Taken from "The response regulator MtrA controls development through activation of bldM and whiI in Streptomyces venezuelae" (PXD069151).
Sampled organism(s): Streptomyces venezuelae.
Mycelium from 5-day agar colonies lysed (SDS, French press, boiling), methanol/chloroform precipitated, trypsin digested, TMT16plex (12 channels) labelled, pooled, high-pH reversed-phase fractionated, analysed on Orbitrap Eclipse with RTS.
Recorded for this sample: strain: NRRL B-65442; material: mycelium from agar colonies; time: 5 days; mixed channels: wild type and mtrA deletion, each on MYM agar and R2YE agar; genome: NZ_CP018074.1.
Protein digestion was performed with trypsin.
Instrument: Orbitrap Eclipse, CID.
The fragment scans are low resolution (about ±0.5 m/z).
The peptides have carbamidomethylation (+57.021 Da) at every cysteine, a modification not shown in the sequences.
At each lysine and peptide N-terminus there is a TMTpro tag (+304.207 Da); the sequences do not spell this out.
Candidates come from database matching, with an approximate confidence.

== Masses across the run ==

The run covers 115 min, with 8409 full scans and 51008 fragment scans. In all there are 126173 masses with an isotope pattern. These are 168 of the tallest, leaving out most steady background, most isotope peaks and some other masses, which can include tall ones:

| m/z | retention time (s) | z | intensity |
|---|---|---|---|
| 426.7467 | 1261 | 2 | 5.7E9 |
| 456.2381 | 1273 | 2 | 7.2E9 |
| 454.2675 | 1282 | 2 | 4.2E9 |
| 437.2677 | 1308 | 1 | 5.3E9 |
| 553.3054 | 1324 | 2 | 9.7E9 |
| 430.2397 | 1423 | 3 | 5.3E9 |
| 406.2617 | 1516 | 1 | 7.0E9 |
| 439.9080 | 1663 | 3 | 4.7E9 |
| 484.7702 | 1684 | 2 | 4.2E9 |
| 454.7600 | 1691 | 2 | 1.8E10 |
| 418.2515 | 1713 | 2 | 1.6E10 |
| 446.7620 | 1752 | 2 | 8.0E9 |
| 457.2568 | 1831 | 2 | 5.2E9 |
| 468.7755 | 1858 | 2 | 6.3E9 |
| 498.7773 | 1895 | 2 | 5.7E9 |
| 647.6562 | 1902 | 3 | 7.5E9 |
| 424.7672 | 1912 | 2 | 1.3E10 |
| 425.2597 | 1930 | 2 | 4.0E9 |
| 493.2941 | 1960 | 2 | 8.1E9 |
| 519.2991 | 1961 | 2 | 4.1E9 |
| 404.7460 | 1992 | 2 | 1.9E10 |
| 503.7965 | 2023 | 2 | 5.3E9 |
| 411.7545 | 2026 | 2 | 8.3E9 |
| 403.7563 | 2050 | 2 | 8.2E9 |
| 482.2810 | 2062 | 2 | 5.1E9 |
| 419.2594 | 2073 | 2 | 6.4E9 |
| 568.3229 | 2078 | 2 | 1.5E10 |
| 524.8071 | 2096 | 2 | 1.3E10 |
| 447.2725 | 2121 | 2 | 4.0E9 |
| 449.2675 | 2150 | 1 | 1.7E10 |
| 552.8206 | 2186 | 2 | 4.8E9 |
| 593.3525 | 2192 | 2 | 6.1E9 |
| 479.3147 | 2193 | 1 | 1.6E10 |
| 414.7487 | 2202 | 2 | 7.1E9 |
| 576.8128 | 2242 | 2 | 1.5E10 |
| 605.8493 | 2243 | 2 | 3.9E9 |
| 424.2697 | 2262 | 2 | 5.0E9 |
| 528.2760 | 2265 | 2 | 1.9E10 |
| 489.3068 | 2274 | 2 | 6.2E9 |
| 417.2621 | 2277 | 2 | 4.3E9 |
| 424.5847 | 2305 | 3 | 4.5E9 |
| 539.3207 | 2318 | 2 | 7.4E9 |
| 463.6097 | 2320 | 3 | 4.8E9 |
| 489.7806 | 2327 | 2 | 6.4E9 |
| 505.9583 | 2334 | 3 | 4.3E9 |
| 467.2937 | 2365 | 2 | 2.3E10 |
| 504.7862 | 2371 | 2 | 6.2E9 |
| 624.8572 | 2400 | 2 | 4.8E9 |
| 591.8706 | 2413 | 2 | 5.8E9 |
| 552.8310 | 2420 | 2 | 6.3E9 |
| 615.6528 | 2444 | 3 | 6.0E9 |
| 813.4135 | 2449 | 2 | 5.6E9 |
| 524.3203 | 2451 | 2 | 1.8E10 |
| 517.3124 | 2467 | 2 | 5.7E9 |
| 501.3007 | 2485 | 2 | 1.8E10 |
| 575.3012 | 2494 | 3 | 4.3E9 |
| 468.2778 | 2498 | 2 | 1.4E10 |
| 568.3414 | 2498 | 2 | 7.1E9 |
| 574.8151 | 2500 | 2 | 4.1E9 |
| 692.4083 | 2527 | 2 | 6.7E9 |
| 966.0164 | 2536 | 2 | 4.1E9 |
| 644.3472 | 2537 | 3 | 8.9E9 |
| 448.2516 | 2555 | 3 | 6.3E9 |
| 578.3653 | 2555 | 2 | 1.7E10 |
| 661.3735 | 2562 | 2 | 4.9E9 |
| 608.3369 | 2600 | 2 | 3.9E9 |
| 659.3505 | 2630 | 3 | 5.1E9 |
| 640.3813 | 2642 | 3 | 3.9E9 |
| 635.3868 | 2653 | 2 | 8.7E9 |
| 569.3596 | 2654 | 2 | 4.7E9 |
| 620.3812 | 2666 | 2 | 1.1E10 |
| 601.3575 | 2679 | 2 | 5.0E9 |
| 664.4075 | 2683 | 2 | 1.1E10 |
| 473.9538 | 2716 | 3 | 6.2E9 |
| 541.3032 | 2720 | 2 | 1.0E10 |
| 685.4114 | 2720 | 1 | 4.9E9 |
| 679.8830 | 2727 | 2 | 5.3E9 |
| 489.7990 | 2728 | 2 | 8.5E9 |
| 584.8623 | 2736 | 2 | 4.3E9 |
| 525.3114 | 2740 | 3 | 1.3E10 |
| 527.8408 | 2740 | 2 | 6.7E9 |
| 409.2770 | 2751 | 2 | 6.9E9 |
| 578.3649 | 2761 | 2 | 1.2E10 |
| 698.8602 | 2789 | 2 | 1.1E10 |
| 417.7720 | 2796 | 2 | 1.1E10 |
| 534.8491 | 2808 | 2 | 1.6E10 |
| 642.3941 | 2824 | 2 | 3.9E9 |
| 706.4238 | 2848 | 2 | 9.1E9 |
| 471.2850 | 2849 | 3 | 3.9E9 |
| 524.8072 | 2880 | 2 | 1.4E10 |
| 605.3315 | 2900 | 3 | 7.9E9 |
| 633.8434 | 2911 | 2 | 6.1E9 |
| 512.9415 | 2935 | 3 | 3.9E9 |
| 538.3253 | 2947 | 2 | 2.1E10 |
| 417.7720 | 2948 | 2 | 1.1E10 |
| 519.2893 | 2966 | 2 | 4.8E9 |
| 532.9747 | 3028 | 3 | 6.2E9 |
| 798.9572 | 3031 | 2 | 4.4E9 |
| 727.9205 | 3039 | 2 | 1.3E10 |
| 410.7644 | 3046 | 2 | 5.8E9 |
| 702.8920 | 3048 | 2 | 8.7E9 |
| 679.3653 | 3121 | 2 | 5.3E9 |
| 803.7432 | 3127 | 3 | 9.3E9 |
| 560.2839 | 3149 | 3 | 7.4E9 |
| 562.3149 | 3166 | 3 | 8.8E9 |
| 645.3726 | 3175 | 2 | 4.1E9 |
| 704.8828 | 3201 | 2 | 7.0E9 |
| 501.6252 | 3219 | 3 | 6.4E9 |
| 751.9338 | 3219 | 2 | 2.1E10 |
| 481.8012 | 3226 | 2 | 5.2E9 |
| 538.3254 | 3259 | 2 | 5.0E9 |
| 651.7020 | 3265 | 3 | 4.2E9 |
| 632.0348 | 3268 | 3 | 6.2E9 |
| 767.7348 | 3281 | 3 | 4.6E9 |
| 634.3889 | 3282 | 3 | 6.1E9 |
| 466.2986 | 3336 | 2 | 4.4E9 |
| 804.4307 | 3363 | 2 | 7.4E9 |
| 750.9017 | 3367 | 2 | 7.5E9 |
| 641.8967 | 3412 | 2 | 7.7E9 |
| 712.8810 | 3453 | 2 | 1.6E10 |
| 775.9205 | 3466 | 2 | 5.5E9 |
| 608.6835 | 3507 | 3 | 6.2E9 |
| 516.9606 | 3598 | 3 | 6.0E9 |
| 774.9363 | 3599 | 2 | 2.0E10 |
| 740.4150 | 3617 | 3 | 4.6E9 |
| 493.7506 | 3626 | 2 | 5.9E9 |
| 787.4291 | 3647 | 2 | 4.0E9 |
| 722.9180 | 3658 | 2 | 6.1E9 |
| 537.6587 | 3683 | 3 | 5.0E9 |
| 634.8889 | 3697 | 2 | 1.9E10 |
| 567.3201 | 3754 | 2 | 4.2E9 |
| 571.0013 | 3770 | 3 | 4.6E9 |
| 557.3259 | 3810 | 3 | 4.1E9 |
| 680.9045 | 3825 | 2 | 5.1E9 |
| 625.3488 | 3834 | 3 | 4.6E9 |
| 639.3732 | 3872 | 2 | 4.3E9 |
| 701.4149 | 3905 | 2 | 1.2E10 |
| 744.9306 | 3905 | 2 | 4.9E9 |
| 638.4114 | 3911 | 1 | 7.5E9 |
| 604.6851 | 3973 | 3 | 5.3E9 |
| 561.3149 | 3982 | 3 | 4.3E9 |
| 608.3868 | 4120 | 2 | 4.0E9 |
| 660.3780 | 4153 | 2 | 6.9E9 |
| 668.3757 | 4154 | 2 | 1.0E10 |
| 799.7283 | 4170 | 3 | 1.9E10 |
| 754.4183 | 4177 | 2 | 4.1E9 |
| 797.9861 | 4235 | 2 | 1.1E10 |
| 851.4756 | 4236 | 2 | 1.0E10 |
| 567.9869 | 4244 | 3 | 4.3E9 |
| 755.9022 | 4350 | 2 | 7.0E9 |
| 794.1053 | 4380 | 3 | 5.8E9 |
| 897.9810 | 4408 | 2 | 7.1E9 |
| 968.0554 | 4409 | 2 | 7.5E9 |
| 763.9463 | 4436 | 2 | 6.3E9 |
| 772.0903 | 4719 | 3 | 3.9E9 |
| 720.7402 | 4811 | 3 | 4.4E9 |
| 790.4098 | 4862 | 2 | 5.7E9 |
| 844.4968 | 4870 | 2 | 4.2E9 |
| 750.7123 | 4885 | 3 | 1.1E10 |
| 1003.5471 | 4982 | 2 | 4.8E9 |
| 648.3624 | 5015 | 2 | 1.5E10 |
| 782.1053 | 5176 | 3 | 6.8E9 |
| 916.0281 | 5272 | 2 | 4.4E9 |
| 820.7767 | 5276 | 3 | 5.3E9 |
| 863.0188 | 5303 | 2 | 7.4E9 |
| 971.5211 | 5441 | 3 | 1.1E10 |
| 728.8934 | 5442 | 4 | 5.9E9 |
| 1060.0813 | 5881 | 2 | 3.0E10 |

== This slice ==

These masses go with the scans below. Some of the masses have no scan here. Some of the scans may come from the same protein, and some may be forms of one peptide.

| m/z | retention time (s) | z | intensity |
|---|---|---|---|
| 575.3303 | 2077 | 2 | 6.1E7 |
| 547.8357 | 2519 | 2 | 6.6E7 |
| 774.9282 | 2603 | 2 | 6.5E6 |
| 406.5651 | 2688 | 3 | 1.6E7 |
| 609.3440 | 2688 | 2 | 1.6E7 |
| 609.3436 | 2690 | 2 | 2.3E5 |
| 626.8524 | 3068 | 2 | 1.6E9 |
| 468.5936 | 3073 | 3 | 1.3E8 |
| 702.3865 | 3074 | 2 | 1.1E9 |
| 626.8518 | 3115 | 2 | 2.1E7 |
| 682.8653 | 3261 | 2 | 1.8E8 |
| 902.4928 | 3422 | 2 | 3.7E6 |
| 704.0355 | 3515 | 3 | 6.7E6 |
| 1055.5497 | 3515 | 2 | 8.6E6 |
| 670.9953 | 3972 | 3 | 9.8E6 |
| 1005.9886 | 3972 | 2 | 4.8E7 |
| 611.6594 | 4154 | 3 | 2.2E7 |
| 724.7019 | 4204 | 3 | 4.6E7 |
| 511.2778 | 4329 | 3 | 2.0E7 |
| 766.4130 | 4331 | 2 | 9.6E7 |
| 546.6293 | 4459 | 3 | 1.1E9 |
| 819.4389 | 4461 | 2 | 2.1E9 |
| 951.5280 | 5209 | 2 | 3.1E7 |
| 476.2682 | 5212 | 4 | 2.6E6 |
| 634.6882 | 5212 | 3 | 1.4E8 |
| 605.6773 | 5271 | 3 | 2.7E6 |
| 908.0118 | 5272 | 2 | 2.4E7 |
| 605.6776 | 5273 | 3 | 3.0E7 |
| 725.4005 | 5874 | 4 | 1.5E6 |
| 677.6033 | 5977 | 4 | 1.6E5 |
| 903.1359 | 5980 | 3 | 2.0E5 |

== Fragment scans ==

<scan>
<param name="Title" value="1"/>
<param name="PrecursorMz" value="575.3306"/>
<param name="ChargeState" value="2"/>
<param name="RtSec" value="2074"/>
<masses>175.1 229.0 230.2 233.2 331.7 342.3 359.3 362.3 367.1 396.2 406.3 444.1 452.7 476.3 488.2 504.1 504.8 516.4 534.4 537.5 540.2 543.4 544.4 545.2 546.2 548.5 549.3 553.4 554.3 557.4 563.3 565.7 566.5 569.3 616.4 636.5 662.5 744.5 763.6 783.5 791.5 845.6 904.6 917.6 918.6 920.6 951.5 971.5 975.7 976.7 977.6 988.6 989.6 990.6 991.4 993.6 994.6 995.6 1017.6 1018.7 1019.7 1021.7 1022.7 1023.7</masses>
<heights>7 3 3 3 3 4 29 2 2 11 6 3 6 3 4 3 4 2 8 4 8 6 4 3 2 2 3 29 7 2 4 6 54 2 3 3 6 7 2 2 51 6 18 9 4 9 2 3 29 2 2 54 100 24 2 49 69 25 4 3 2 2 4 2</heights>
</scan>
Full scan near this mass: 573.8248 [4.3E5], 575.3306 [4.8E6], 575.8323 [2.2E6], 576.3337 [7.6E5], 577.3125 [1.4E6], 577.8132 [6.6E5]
Matched peaks: y1 175.1; y3-NH3 342.3; y3 359.3; b1 406.3; b2-H2O 516.4; b2 534.4; parent-H2O²⁺ 566.5; y5 616.4; b3 662.5; y6 744.5; a4 763.6; b4 791.5; b5 904.6; b6 975.7; b6 isotope 976.7
Call: TQQELAR 95%
From: DNA alkylation repair protein (DEJ48_22610, A0A5P2C8Y3)

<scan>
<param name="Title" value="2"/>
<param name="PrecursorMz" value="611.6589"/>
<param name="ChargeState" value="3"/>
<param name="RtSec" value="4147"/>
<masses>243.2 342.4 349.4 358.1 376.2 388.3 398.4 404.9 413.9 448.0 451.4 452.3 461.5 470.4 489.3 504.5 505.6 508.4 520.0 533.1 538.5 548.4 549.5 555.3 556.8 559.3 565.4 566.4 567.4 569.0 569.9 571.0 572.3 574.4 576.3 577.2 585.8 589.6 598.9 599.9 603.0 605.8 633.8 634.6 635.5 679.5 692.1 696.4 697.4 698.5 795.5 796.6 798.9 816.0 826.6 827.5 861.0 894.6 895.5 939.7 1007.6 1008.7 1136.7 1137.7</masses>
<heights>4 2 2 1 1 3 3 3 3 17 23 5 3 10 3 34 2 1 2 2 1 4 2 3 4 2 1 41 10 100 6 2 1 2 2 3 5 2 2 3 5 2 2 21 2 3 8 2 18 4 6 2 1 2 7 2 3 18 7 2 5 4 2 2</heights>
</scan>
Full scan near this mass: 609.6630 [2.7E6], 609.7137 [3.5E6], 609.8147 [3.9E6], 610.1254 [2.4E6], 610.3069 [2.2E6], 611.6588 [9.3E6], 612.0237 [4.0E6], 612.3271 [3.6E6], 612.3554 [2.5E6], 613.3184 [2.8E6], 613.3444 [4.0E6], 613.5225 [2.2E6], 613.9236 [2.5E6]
Matched peaks: y4²⁺ 413.9; b5²⁺ 448.0; y1 451.4; y1 isotope 452.3; y5²⁺ 470.4; b6²⁺ 504.5; y6²⁺ 520.0; y2-H2O 548.4; y2 566.4; y2 isotope 567.4; b7²⁺ 569.0; b8²⁺ 634.6; y3-H2O 679.5; b3 696.4; y3 697.4; y3 isotope 698.5; b4 795.5; b4 isotope 796.6; y4 826.6; y4 isotope 827.5; b5 894.6; b5 isotope 895.5; b6 1007.6; b6 isotope 1008.7; b7 1136.7
Call: EM[Oxidation]DVVLEMDK 99%
From: Sporulation protein (DEJ51_07125, A0A5P2DG08)

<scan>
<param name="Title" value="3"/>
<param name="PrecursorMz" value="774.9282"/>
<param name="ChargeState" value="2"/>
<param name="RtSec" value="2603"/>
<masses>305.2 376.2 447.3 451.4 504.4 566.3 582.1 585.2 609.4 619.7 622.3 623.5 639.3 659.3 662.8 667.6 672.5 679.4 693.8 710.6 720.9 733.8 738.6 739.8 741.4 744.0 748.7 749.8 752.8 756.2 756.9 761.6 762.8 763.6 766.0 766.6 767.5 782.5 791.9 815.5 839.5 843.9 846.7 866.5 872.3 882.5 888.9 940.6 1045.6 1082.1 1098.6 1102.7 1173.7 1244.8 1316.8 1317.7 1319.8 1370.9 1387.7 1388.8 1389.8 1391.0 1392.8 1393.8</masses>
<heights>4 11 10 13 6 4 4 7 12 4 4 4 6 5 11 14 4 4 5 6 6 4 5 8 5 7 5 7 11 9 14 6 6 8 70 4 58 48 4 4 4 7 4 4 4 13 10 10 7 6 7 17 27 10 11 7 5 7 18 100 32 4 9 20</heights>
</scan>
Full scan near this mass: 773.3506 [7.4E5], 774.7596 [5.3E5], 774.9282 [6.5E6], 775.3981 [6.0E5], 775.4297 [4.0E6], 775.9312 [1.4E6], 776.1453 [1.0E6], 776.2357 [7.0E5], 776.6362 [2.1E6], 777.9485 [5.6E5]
Matched peaks: b1 376.2; b2 447.3; y1 451.4; b3 504.4; y3 609.4; b4 667.6; y4 710.6; parent-H2O²⁺ 766.0; y5 767.5; b5 782.5; b6 839.5; y6 882.5; b7 940.6; y7 1045.6; b9 1098.6; y8 1102.7; y9 1173.7
Call: AAGYDGTGTK 99%
From: Peptidase (DEJ46_08700, A0A5P2AMV2)

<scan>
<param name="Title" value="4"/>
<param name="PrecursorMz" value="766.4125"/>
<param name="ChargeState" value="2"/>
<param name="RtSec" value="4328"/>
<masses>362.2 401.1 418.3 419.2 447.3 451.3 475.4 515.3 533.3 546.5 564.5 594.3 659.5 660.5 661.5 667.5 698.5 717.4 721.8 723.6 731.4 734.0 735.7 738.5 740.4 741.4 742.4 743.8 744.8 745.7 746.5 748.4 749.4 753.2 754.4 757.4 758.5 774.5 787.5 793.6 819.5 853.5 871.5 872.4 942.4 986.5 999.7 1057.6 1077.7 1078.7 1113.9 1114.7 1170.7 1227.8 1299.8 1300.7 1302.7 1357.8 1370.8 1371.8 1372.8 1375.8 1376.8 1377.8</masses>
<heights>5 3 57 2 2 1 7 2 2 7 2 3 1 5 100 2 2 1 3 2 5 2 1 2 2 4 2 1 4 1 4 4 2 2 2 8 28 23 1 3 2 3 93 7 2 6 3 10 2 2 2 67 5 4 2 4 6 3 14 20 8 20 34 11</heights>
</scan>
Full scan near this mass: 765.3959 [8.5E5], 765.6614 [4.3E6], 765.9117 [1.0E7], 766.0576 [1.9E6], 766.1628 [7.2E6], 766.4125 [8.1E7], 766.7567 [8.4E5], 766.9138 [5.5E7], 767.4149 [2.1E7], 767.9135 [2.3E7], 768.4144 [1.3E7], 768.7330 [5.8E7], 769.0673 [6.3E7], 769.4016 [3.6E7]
Matched peaks: b1 362.2; y3 418.3; y3 isotope 419.2; b2 475.4; b3 546.5; b4 661.5; y6-NH3 741.4; y6-NH3 isotope 742.4; a5 746.5; parent-H2O²⁺ 757.4; y6 758.5; b5 774.5; y7 871.5; y7 isotope 872.4; y8 986.5; b7 999.7; y9 1057.6; b8 1114.7; y10 1170.7; b9 1300.7; b10 1357.8
Call: GLADIPQDWGR 99%
From: Riboflavin biosynthesis protein (DEJ46_10735, A0A5P2APK9)

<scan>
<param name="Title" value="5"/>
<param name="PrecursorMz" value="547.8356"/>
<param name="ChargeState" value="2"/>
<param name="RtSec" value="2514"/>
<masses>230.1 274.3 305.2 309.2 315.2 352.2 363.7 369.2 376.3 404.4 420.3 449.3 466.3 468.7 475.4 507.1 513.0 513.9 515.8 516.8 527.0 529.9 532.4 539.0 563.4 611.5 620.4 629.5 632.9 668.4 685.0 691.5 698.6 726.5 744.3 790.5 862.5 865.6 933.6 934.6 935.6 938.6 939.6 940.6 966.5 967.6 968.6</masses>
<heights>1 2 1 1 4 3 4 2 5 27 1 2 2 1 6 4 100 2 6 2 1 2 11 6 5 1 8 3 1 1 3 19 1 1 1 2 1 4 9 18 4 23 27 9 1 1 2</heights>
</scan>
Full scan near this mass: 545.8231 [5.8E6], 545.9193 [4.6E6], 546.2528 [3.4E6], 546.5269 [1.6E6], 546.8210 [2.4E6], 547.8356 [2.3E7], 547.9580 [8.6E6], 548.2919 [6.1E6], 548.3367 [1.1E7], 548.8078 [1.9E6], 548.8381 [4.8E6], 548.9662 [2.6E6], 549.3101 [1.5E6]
Matched peaks: y3-NH3 352.2; a1 376.3; b1 404.4; y4-NH3 449.3; b2 475.4; b3 532.4; parent-H2O²⁺ 539.0; y5 563.4; y6 620.4; b4 629.5; y7 691.5; b5 726.5
Call: VAGPPPPR 99%
From: Ribonuclease D (DEJ46_09170, A0A5P2ASL1)

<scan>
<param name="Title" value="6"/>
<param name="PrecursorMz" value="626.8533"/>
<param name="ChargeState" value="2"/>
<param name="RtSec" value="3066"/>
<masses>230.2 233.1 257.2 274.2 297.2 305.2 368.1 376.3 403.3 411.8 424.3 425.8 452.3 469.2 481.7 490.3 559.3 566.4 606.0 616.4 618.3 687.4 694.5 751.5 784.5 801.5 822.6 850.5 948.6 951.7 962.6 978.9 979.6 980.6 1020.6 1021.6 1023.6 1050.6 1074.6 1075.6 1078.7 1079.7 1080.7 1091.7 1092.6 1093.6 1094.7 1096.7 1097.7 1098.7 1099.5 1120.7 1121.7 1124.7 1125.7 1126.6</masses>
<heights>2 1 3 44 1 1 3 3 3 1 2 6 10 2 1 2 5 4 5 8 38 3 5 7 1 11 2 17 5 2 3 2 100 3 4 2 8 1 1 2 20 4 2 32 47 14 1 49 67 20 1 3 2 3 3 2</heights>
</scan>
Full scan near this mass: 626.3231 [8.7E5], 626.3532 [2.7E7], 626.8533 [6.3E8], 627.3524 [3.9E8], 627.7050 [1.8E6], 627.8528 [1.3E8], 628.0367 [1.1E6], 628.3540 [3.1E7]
Matched peaks: y2-NH3 257.2; y2 274.2; y3 403.3; a1 424.3; b1 452.3; y5 559.3; b2 566.4; parent-H2O²⁺ 618.3; y6 687.4; b3 694.5; b4 751.5; y7 801.5; b5 850.5; a6 951.7; b6-NH3 962.6; b6 979.6; b6 isotope 980.6; b7 1078.7; b7 isotope 1079.7
Call: FNQGVEVR 99%
From: 3-phosphoshikimate 1-carboxyvinyltransferase (aroA, A0A5P2DPS8)

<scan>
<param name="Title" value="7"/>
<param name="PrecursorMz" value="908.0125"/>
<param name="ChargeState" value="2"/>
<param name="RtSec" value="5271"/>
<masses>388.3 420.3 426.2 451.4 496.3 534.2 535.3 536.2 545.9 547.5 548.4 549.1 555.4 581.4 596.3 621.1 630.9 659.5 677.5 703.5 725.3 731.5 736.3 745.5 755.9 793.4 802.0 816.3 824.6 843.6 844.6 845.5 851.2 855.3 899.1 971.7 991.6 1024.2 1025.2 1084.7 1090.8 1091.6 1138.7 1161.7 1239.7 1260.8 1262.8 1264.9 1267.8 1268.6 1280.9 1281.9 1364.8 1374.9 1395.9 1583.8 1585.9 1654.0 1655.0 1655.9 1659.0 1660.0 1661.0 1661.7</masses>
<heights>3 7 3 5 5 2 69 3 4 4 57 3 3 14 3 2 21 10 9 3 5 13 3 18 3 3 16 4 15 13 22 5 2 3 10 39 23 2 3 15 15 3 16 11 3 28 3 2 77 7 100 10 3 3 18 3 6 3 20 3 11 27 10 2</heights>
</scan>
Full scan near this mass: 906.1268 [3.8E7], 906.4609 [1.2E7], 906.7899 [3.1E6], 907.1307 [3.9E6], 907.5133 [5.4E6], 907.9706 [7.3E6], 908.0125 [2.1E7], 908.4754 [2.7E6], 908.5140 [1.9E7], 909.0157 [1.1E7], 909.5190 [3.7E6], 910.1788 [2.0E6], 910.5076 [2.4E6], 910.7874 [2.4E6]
Matched peaks: b1 420.3; y1 451.4; b2 535.3; b2 isotope 536.2; y2 548.4; y3-H2O 659.5; y3 677.5; a4 703.5; b4 731.5; y4 824.6; b5 844.6; b5 isotope 845.5; parent-H2O²⁺ 899.1; y5 971.7; b6 991.6; y6 1084.7; b7 1138.7; a8 1239.7; y8-H2O 1262.8; b8 1267.8; b8 isotope 1268.6; y8 1280.9; y8 isotope 1281.9; b9 1364.8; y9 1395.9
Call: DDPVIFFEPK 99%
From: Alpha-ketoacid dehydrogenase subunit beta (DEJ46_28415, A0A5P2AWF7)

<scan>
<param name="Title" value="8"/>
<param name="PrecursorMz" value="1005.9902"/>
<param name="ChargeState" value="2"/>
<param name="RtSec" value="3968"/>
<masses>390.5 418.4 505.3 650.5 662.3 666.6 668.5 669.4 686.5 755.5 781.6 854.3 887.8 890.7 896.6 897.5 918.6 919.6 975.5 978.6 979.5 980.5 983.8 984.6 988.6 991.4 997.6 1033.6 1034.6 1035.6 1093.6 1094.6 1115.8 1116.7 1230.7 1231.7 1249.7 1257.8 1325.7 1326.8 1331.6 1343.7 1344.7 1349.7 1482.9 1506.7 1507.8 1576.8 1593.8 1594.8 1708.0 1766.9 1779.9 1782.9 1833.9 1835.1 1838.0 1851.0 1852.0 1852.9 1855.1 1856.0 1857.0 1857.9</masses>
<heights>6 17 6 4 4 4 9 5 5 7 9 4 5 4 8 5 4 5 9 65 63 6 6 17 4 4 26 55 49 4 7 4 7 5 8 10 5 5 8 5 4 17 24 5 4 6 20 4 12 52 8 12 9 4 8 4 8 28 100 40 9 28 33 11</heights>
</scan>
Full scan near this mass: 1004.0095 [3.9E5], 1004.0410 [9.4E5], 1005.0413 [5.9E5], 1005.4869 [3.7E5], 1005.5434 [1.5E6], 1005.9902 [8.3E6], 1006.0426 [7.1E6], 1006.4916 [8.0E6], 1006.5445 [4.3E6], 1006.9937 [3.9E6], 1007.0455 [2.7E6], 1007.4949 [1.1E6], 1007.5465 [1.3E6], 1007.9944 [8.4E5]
Matched peaks: a1 390.5; b1 418.4; b2 505.3; b3-H2O 650.5; y5 662.3; b3 668.5; b3 isotope 669.4; b4 755.5; a5 890.7; b5 918.6; y9 978.6; b6 1033.6; y10 1093.6; y10 isotope 1094.6; b9-H2O 1230.7; b9-NH3 1231.7; y12-H2O 1325.7; y12-H2O isotope 1326.8; b10-H2O 1331.6; y12 1343.7; b10 1349.7; y13 1506.7; a11 1507.8; y14-NH3 1576.8; y14 1593.8
Call: LSYSYDGGTTWTEAR 99%
From: Peptidase (DEJ46_08700, A0A5P2AMV2)

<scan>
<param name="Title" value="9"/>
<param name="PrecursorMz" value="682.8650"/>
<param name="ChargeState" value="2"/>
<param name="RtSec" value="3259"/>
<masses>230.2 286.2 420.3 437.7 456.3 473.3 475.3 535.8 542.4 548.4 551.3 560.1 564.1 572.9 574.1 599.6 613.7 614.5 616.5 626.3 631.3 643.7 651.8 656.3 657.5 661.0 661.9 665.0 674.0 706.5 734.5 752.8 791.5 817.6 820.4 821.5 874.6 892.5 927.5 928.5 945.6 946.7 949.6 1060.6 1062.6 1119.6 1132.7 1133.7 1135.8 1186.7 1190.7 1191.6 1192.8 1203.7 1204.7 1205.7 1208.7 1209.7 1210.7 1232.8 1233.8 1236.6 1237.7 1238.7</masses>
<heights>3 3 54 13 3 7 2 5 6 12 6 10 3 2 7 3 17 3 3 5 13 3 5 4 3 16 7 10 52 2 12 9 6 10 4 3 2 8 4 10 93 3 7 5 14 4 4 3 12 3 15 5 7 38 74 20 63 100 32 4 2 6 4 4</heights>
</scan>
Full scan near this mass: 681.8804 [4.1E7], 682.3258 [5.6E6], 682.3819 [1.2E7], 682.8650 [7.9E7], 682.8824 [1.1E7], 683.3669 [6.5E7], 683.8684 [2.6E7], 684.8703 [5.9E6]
Matched peaks: y3-NH3 286.2; b1 420.3; y5-NH3 456.3; b2 548.4; y7 631.3; parent-H2O²⁺ 674.0; a3 706.5; b3 734.5; b4 791.5; y8 817.6; b5-H2O 874.6; b5 892.5; y9-H2O 927.5; y9-NH3 928.5; y9 945.6; y9 isotope 946.7; b6 949.6; b7 1062.6; b8 1119.6; b9 1190.7; b9 isotope 1191.6
Call: DQWGTGLGAR 99%
From: Ribosomal-protein-alanine N-acetyltransferase (rimI, A0A5P2DBQ8)

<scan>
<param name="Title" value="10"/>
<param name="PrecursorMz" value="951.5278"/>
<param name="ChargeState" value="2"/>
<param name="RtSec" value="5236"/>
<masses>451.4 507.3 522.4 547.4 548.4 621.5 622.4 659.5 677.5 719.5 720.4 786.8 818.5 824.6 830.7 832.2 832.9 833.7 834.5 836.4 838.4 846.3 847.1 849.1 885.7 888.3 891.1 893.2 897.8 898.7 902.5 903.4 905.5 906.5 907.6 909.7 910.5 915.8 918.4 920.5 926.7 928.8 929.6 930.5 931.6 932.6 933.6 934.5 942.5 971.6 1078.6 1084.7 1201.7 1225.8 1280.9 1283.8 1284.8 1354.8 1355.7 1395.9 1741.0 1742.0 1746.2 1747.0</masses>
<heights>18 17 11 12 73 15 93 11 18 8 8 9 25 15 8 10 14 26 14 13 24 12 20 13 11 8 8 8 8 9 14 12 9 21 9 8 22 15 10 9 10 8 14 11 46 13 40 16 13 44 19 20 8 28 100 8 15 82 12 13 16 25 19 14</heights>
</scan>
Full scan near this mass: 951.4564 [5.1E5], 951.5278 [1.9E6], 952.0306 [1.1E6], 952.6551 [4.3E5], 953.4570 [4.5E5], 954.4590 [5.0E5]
Against scan 7, the neutral mass is about 87.03 Da heavier. Shared peaks include scan 7's y1, y2, y3, y4, y5, y6, y8 and y9. Moved by the same mass: scan 7's b1 to 507.3 (b2 here), b2 to 622.4 (b3 here), b4 to 818.5 (b5 here), b5 to 931.6 (b6 here), b6 to 1078.6 (b7 here).
Matched peaks: y1 451.4; b2 507.3; y2 548.4; b3 622.4; y3-H2O 659.5; y3 677.5; b4 719.5; b5 818.5; y4 824.6; b6 931.6; b6 isotope 932.6; parent-H2O²⁺ 942.5; y5 971.6; b7 1078.6; y6 1084.7; b8 1225.8; y8 1280.9; b9 1354.8; b9 isotope 1355.7; y9 1395.9
Call: SDDPVIFFEPK 99%
From: Alpha-ketoacid dehydrogenase subunit beta (DEJ46_28415, A0A5P2AWF7)

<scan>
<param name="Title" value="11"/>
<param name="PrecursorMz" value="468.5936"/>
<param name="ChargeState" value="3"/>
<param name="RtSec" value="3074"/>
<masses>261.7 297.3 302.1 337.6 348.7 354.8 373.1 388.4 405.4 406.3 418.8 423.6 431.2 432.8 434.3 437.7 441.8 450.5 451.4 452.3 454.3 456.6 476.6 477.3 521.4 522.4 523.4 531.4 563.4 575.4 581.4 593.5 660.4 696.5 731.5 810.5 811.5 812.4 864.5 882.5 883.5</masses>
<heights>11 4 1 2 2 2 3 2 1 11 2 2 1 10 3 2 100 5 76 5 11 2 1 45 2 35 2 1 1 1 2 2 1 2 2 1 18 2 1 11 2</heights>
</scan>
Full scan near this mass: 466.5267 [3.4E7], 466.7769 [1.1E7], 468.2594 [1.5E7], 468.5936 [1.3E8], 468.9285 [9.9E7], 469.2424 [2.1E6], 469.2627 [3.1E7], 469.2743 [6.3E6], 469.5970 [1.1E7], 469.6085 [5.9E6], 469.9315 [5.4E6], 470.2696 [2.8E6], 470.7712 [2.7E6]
Matched peaks: y2²⁺ 261.7; y3²⁺ 297.3; a1 or b4²⁺ 406.3; b5-H2O²⁺ 432.8; b1 434.3; b5²⁺ 441.8; y1 451.4; y1 isotope 452.3; b6²⁺ 477.3; y2 522.4; y2 isotope 523.4; b3 696.5; b4 811.5; b4 isotope 812.4; b5 882.5; b5 isotope 883.5
Call: EFDDAAK 99%
From: Uncharacterized protein (DEJ50_33010, A0A5P2D9V4)

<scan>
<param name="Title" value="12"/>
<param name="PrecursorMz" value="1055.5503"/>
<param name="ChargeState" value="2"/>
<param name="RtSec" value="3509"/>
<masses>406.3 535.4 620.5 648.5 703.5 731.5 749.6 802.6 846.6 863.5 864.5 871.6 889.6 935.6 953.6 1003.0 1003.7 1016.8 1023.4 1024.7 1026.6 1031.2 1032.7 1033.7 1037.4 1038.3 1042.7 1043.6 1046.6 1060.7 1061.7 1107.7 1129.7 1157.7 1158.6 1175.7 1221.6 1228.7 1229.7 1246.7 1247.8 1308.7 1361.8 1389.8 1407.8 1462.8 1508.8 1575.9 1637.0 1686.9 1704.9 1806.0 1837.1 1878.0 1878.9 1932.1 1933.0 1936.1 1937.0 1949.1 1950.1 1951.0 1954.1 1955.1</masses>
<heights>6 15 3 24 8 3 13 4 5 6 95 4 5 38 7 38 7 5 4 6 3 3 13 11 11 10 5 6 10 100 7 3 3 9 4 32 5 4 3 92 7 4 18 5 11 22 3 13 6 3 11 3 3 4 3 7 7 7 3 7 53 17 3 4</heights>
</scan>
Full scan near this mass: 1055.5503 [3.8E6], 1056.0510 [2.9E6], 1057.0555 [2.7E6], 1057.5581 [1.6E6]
Matched peaks: b1 406.3; b2 535.4; a3 620.5; b3 648.5; y6 703.5; b4-H2O 731.5; b4 749.6; y7 802.6; b5-H2O 846.6; b5 864.5; y8-H2O 871.6; y8 889.6; b6 935.6; y9 1003.7; b7-H2O 1032.7; y10-H2O 1042.7; y10-NH3 1043.6; parent-H2O²⁺ 1046.6; y10 1060.7; y10 isotope 1061.7; b8 1107.7; y11-H2O 1157.7; y11 1175.7; b9 1221.6; y12-H2O 1228.7; y12 1246.7; y12 isotope 1247.8; b10 1308.7; y13 1361.8; b11-H2O 1389.8; b11 1407.8; y14 1462.8; b12 1508.8; y15 1575.9; b13 1637.0; y16-H2O 1686.9; y16 1704.9; b15 1837.1; b16 1936.1; b16 isotope 1937.0
Call: TELTDAN[Deamidated]GNSVTQTVVR 98%
From: Peptidase (DEJ46_08700, A0A5P2AMV2)

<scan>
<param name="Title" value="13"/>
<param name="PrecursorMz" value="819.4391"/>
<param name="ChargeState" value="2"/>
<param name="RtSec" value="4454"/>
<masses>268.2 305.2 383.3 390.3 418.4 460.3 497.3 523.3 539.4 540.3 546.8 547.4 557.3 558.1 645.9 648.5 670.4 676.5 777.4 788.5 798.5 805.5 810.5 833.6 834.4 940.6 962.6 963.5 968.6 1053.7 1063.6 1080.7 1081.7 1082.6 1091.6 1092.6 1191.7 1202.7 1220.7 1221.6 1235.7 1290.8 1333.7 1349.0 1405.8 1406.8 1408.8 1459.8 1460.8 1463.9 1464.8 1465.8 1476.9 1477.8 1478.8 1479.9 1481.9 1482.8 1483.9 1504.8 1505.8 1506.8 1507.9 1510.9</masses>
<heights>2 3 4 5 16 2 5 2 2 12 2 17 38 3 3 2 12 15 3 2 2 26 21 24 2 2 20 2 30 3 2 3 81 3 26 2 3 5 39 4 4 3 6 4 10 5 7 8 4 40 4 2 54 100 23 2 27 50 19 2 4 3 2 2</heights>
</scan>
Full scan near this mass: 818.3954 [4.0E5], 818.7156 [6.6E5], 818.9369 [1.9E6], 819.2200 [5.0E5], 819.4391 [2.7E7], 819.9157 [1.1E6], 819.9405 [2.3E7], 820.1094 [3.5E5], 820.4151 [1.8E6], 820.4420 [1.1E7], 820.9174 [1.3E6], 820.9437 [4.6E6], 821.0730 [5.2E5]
Matched peaks: a1 390.3; b1 418.4; y4 460.3; y5-H2O 539.4; y5-NH3 540.3; b2 547.4; y5 557.3; y5 isotope 558.1; a3 648.5; y6 670.4; b3 676.5; b4 805.5; parent-H2O²⁺ 810.5; y7 833.6; y7 isotope 834.4; a5 940.6; y8 962.6; y8 isotope 963.5; b5 968.6; a6 1053.7; b6-H2O 1063.6; b6 1081.7; b6 isotope 1082.6; y9 1091.6; y9 isotope 1092.6; y10-H2O 1202.7; y10 1220.7; y10 isotope 1221.6; b8 1235.7; b10 1463.9; b10 isotope 1464.8
Call: LEEEYLPGLDR 99%
From: Alpha-ketoacid dehydrogenase subunit beta (DEJ46_28415, A0A5P2AWF7)

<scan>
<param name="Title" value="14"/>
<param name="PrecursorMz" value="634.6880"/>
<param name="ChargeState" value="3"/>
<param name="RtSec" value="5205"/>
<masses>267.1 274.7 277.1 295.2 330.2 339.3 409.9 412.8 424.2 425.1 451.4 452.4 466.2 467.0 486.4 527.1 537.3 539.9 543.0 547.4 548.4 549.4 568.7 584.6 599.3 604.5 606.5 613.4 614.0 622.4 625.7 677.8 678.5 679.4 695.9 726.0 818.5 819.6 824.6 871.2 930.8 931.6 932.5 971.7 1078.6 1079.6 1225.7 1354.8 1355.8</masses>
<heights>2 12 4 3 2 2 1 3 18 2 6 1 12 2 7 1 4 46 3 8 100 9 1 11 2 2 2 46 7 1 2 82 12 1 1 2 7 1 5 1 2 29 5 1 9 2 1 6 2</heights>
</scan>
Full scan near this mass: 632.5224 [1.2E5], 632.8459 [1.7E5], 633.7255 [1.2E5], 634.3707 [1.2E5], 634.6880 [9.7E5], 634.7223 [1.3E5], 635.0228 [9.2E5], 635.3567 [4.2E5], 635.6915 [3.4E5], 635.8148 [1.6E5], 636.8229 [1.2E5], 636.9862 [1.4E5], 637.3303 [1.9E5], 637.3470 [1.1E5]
The same neutral mass as scan 10, at another charge. Shared peaks include that scan's b5, b6, b7, b8, b9, y1, y2 and y4.
Matched peaks: y2²⁺ 274.7; y4²⁺ 412.8; y1 451.4; y1 isotope 452.4; b6²⁺ 466.2; y5²⁺ 486.4; b7²⁺ 539.9; y6²⁺ 543.0; y2 548.4; y2 isotope 549.4; b8²⁺ 613.4; b3 622.4; b9²⁺ 677.8; b5 818.5; b5 isotope 819.6; y4 824.6; b6 931.6; b6 isotope 932.5; b7 1078.6; b7 isotope 1079.6; b8 1225.7; b9 1354.8; b9 isotope 1355.8
Call: SDDPVIFFEPK 99%
From: Alpha-ketoacid dehydrogenase subunit beta (DEJ46_28415, A0A5P2AWF7)

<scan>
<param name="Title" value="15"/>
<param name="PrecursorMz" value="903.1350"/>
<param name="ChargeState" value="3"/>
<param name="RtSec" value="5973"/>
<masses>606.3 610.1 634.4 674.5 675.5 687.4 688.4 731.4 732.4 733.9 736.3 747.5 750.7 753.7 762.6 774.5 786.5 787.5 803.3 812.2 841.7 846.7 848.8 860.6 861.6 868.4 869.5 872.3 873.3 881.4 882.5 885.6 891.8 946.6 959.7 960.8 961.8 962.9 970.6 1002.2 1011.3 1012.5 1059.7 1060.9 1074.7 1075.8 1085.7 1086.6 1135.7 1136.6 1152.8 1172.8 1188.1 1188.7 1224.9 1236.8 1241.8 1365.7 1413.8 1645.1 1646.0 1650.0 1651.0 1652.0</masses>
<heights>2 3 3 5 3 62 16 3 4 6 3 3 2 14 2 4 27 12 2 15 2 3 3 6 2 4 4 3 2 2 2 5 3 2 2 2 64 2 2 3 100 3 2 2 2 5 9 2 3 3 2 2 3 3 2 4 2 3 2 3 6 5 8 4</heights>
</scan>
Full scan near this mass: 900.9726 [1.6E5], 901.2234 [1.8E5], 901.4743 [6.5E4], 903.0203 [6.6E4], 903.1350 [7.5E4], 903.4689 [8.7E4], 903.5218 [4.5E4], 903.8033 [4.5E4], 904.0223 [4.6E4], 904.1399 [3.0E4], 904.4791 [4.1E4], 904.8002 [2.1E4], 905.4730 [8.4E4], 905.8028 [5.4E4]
Matched peaks: y6 687.4; y6 isotope 688.4; b12-H2O²⁺ 753.7; b12²⁺ 762.6; b5 774.5; y7 786.5; y7 isotope 787.5; b13²⁺ 812.2; b14²⁺ 869.5; b6-H2O 885.6; b16²⁺ 961.8; y9 970.6; b17²⁺ 1011.3; b18²⁺ 1059.7; y10 1085.7; y10 isotope 1086.6; b8 1135.7; b8 isotope 1136.6; b9 1236.8; y12 1241.8; b10 1365.7
Call: GELAVETMTETGVDAIVPWAASR 90%
From: Ribosomal RNA small subunit methyltransferase E (DEJ46_26755, A0A5P2AW54)

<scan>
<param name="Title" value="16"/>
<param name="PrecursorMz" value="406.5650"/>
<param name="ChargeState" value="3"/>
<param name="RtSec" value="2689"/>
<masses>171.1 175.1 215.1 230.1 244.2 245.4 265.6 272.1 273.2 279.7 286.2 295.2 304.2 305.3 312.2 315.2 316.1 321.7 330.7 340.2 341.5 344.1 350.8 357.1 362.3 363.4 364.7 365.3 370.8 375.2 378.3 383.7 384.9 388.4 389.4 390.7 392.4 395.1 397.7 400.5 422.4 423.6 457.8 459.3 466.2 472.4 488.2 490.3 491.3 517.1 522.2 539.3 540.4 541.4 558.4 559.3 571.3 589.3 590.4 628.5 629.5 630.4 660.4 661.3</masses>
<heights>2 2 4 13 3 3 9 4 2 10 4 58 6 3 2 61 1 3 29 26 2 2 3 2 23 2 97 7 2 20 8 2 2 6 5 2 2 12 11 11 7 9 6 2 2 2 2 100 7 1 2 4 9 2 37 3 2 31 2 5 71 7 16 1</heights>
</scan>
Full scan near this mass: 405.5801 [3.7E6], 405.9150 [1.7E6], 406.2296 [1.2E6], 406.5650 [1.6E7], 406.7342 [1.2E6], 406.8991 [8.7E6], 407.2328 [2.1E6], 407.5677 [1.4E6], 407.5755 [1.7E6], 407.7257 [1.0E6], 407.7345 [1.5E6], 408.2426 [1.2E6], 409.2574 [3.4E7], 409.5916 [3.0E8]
Matched peaks: y5²⁺ 295.2; y2 304.2; b4²⁺ 315.2; y6²⁺ 330.7; b1 362.3; b1 isotope 363.4; b5²⁺ 364.7; y3 375.2; b6²⁺ 422.4; b7²⁺ 457.8; y4 490.3; y4 isotope 491.3; b3-H2O 540.4; b3-H2O isotope 541.4; b3 558.4; b3 isotope 559.3; y5 589.3; y5 isotope 590.4; b4 629.5; b4 isotope 630.4; y6 660.4; y6 isotope 661.3
Call: GPVAVDAER 99%
From: Ribonuclease D (DEJ46_09170, A0A5P2ASL1)

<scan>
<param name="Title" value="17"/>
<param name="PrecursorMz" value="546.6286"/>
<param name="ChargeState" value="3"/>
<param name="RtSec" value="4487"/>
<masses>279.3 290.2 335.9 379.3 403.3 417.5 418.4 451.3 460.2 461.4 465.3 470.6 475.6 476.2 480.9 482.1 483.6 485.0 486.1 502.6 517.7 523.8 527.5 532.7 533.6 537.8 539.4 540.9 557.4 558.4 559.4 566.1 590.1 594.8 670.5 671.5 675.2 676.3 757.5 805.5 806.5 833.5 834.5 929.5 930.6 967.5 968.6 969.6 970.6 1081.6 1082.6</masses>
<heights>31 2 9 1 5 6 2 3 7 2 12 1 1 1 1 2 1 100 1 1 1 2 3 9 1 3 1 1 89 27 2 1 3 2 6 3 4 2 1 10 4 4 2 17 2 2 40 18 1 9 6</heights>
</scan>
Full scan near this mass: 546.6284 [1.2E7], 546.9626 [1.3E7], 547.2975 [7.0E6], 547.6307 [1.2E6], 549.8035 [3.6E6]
The same neutral mass as scan 13, in a different charge state. The peaks in common include scan 13's b4, b5, b6, y4, y5, y6 and y7.
Matched peaks: y5²⁺ 279.3; y6²⁺ 335.9; y3 403.3; y7²⁺ 417.5; y4 460.2; y4 isotope 461.4; b5²⁺ 485.0; b6-H2O²⁺ 532.7; y5 557.4; y5 isotope 558.4; b7²⁺ 590.1; y6 670.5; y6 isotope 671.5; b9²⁺ 675.2; b4 805.5; b4 isotope 806.5; y7 833.5; y7 isotope 834.5; b5 968.6; b5 isotope 969.6; b6 1081.6; b6 isotope 1082.6
Call: LEEEYLPGLDR 99%
From: Alpha-ketoacid dehydrogenase subunit beta (DEJ46_28415, A0A5P2AWF7)

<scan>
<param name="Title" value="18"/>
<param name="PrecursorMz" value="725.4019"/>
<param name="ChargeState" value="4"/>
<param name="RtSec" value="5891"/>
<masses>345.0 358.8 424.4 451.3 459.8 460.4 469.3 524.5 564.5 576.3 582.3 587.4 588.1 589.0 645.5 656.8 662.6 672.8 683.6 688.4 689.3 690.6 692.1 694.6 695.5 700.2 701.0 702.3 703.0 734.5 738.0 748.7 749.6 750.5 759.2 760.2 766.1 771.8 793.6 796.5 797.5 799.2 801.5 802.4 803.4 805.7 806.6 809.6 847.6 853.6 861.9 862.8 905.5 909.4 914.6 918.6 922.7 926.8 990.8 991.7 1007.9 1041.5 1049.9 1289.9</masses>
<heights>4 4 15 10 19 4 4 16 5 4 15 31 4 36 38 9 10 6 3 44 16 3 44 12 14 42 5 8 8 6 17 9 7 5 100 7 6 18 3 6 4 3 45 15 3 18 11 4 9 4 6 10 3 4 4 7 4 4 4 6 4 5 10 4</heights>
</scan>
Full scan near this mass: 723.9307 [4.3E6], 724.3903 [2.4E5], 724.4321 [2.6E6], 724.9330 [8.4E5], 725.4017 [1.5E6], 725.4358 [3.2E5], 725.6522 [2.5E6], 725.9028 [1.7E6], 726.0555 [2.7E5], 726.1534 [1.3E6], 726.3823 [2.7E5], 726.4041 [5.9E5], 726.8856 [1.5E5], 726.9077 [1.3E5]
Matched peaks: b6²⁺ 424.4; b8²⁺ 524.5; b3 576.3; y5 587.4; b9²⁺ 589.0; b4-H2O or b10²⁺ 645.5; y6 688.4; y6 isotope 689.3; y12²⁺ 692.1; b5 734.5; y13²⁺ 748.7; b12²⁺ 759.2; y7 801.5; y7 isotope 802.4; y14²⁺ 805.7; b6 847.6; y15²⁺ 861.9; y8 914.6; b7 918.6; y16²⁺ 926.8; b17²⁺ 1049.9; b10 1289.9
Call: TAVSALAEELNLPQENLITPDTVR 99%
From: Ribonuclease D (DEJ46_09170, A0A5P2ASL1)

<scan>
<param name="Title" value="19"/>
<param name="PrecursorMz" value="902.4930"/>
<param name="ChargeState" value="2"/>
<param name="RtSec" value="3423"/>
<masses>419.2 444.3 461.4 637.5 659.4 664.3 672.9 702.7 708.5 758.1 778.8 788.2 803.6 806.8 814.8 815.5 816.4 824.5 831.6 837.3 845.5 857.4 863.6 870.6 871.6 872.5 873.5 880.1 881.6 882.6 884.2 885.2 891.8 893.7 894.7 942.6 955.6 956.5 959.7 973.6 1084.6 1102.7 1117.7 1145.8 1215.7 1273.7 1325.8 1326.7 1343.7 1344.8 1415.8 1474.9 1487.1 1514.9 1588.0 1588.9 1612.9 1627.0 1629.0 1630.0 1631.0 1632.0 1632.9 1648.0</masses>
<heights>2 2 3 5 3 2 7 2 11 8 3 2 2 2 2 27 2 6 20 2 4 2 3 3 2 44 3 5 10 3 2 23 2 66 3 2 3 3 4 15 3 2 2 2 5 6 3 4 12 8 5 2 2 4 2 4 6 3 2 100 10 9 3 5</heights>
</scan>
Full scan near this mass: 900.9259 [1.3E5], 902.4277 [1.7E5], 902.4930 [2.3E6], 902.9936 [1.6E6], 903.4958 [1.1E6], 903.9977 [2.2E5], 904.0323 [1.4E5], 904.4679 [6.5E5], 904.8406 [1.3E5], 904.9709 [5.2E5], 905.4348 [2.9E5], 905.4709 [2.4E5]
Matched peaks: b1 461.4; y6 659.4; b3 702.7; b9²⁺ 708.5; b10²⁺ 758.1; a4 803.6; b11²⁺ 815.5; b4 831.6; y7 845.5; parent-H2O²⁺ 893.7; b5-NH3 942.6; y8-H2O 955.6; b5 959.7; y8 973.6; y9-H2O 1084.6; y9 1102.7; b6 1145.8; y10 1215.7; b7 1273.7; y11-H2O 1325.8; y11 1343.7; b8 1344.8; b9 1415.8; b10 1514.9; b11-NH3 1612.9; b11 1630.0; b11 isotope 1631.0
Call: RQLEQWQAAVDR 99%
From: Ribonuclease D (DEJ46_09170, A0A5P2ASL1)

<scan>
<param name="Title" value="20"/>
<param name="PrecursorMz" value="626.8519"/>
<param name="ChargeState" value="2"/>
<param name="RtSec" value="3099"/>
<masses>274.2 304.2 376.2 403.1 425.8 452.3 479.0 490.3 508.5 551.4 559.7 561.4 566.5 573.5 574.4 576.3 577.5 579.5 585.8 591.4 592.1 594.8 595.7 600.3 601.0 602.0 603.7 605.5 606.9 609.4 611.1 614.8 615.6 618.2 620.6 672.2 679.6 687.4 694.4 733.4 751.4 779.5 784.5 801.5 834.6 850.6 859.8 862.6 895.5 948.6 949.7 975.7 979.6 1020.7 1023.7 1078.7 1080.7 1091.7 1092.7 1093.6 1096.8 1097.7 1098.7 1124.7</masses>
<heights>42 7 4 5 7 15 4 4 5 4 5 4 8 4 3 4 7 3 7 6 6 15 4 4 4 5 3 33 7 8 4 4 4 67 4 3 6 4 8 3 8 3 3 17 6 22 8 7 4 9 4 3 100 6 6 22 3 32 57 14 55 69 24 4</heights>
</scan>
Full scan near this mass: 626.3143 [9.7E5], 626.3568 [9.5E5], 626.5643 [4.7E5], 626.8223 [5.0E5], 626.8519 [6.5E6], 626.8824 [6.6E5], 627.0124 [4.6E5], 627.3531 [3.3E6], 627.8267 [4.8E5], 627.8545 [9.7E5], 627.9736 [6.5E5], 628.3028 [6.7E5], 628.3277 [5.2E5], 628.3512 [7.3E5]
Same precursor as scan 6. Shared peaks include that scan's b3, b4, b5, b6, b7, y2, y6 and y7.
Matched peaks: y2 274.2; b1 452.3; b2 566.5; parent-H2O²⁺ 618.2; y6 687.4; b3 694.4; b4-H2O 733.4; b4 751.4; y7-NH3 784.5; y7 801.5; b5 850.6; b6 979.6; b7 1078.7
Call: FNQGVEVR 99%
From: 3-phosphoshikimate 1-carboxyvinyltransferase (aroA, A0A5P2DPS8)

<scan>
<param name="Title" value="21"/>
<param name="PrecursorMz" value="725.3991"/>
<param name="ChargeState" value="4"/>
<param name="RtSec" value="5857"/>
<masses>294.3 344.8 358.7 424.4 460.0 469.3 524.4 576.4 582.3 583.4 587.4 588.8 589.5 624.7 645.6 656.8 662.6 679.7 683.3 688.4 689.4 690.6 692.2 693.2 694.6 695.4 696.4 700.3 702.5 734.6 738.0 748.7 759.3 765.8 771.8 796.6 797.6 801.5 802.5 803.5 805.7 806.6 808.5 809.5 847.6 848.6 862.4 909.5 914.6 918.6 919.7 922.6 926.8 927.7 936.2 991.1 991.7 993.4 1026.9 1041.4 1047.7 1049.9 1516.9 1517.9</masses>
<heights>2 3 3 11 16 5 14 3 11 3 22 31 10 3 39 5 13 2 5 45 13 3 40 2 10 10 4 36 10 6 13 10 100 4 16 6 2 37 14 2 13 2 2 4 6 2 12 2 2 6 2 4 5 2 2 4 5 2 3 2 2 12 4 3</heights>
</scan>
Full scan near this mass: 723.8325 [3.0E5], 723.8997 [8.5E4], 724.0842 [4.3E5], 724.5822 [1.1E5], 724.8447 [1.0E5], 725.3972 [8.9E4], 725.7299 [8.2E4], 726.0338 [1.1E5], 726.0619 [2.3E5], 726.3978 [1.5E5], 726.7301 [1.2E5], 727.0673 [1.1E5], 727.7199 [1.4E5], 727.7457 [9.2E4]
The same precursor as scan 18. Recurring here: that scan's y5, y6, y7, y8, y12²⁺, y13²⁺, y14²⁺ and y16²⁺.
Matched peaks: y5²⁺ 294.3; y6²⁺ 344.8; b6²⁺ 424.4; b7²⁺ 460.0; b8²⁺ 524.4; b3 576.4; y5 587.4; b9²⁺ 588.8; b10²⁺ or b4-H2O 645.6; y6 688.4; y6 isotope 689.4; y12²⁺ 692.2; b11²⁺ 702.5; b5 734.6; y13²⁺ 748.7; b12²⁺ 759.3; y14-H2O²⁺ 796.6; y7 801.5; y7 isotope 802.5; y14²⁺ 805.7; b6 847.6; b6 isotope 848.6; y15²⁺ or b14-H2O²⁺ 862.4; y8 914.6; b7 918.6; b7 isotope 919.7; y16²⁺ 926.8; b15²⁺ 936.2; y17²⁺ 991.1; b16²⁺ 993.4; y18²⁺ 1026.9; b8 1047.7; b17²⁺ 1049.9; b12 1516.9; b12 isotope 1517.9
Call: TAVSALAEELNLPQENLITPDTVR 99%
From: Ribonuclease D (DEJ46_09170, A0A5P2ASL1)

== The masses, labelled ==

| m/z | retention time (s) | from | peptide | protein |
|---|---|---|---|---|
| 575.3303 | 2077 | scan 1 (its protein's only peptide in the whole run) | TQQELAR | DNA alkylation repair protein (A0A5P2C8Y3) (rests on one peptide) |
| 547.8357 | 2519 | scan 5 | VAGPPPPR | Ribonuclease D (A0A5P2ASL1) |
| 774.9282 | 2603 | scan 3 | AAGYDGTGTK | Peptidase (A0A5P2AMV2) |
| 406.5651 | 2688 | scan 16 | GPVAVDAER | Ribonuclease D (A0A5P2ASL1) |
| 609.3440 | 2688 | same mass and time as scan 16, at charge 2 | GPVAVDAER | Ribonuclease D (A0A5P2ASL1) |
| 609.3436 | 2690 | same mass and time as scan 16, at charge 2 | GPVAVDAER | Ribonuclease D (A0A5P2ASL1) |
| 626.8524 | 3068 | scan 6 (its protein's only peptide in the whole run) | FNQGVEVR | aroA (rests on one peptide) |
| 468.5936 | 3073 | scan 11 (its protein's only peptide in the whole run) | EFDDAAK | Uncharacterized protein (A0A5P2D9V4) (rests on one peptide) |
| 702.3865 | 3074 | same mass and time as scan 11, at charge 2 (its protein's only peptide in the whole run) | EFDDAAK | Uncharacterized protein (A0A5P2D9V4) (rests on one peptide) |
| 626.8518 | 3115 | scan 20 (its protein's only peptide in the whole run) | FNQGVEVR | aroA (rests on one peptide) |
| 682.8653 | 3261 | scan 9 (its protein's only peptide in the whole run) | DQWGTGLGAR | rimI (rests on one peptide) |
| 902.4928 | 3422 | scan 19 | RQLEQWQAAVDR | Ribonuclease D (A0A5P2ASL1) |
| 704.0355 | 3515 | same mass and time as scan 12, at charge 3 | TELTDAN[Deamidated]GNSVTQTVVR | Peptidase (A0A5P2AMV2) |
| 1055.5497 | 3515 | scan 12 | TELTDAN[Deamidated]GNSVTQTVVR | Peptidase (A0A5P2AMV2) |
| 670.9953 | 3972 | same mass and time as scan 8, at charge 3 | LSYSYDGGTTWTEAR | Peptidase (A0A5P2AMV2) |
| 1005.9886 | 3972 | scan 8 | LSYSYDGGTTWTEAR | Peptidase (A0A5P2AMV2) |
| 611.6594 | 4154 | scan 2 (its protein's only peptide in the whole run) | EM[Oxidation]DVVLEMDK | Sporulation protein (A0A5P2DG08) (rests on one peptide) |
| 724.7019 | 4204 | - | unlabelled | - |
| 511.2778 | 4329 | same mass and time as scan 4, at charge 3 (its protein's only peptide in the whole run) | GLADIPQDWGR | Riboflavin biosynthesis protein (A0A5P2APK9) (rests on one peptide) |
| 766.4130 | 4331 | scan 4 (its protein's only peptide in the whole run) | GLADIPQDWGR | Riboflavin biosynthesis protein (A0A5P2APK9) (rests on one peptide) |
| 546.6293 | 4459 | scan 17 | LEEEYLPGLDR | Alpha-ketoacid dehydrogenase subunit beta (A0A5P2AWF7) |
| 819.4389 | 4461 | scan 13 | LEEEYLPGLDR | Alpha-ketoacid dehydrogenase subunit beta (A0A5P2AWF7) |
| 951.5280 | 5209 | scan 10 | SDDPVIFFEPK | Alpha-ketoacid dehydrogenase subunit beta (A0A5P2AWF7) |
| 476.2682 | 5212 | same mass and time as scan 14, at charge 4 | SDDPVIFFEPK | Alpha-ketoacid dehydrogenase subunit beta (A0A5P2AWF7) |
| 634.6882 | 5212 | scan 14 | SDDPVIFFEPK | Alpha-ketoacid dehydrogenase subunit beta (A0A5P2AWF7) |
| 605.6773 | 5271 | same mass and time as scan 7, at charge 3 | DDPVIFFEPK | Alpha-ketoacid dehydrogenase subunit beta (A0A5P2AWF7) |
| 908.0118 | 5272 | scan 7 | DDPVIFFEPK | Alpha-ketoacid dehydrogenase subunit beta (A0A5P2AWF7) |
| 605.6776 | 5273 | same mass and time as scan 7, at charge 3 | DDPVIFFEPK | Alpha-ketoacid dehydrogenase subunit beta (A0A5P2AWF7) |
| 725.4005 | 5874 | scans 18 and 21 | TAVSALAEELNLPQENLITPDTVR | Ribonuclease D (A0A5P2ASL1) |
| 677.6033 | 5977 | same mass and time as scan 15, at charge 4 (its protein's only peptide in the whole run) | GELAVETMTETGVDAIVPWAASR | Ribosomal RNA small subunit methyltransferase E (A0A5P2AW54) (rests on one peptide) |
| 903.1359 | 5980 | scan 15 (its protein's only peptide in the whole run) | GELAVETMTETGVDAIVPWAASR | Ribosomal RNA small subunit methyltransferase E (A0A5P2AW54) (rests on one peptide) |

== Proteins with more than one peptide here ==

- Scans 3, 8 and 12: 3 peptides of Peptidase (DEJ46_08700, A0A5P2AMV2). These scans cover residues 224-233, 1192-1206 and 1232-1248 of its 1253 residues.
- Scans 5, 16, 18, 19 and 21: 4 peptides of Ribonuclease D (DEJ46_09170, A0A5P2ASL1). These scans cover residues 63-71, 308-319, 335-342 and 360-383 of its 427 residues.
- Scans 7, 10, 13, 14 and 17: 3 peptides of Alpha-ketoacid dehydrogenase subunit beta (DEJ46_28415, A0A5P2AWF7). These scans cover residues 166-176 and 305-315 of its 326 residues.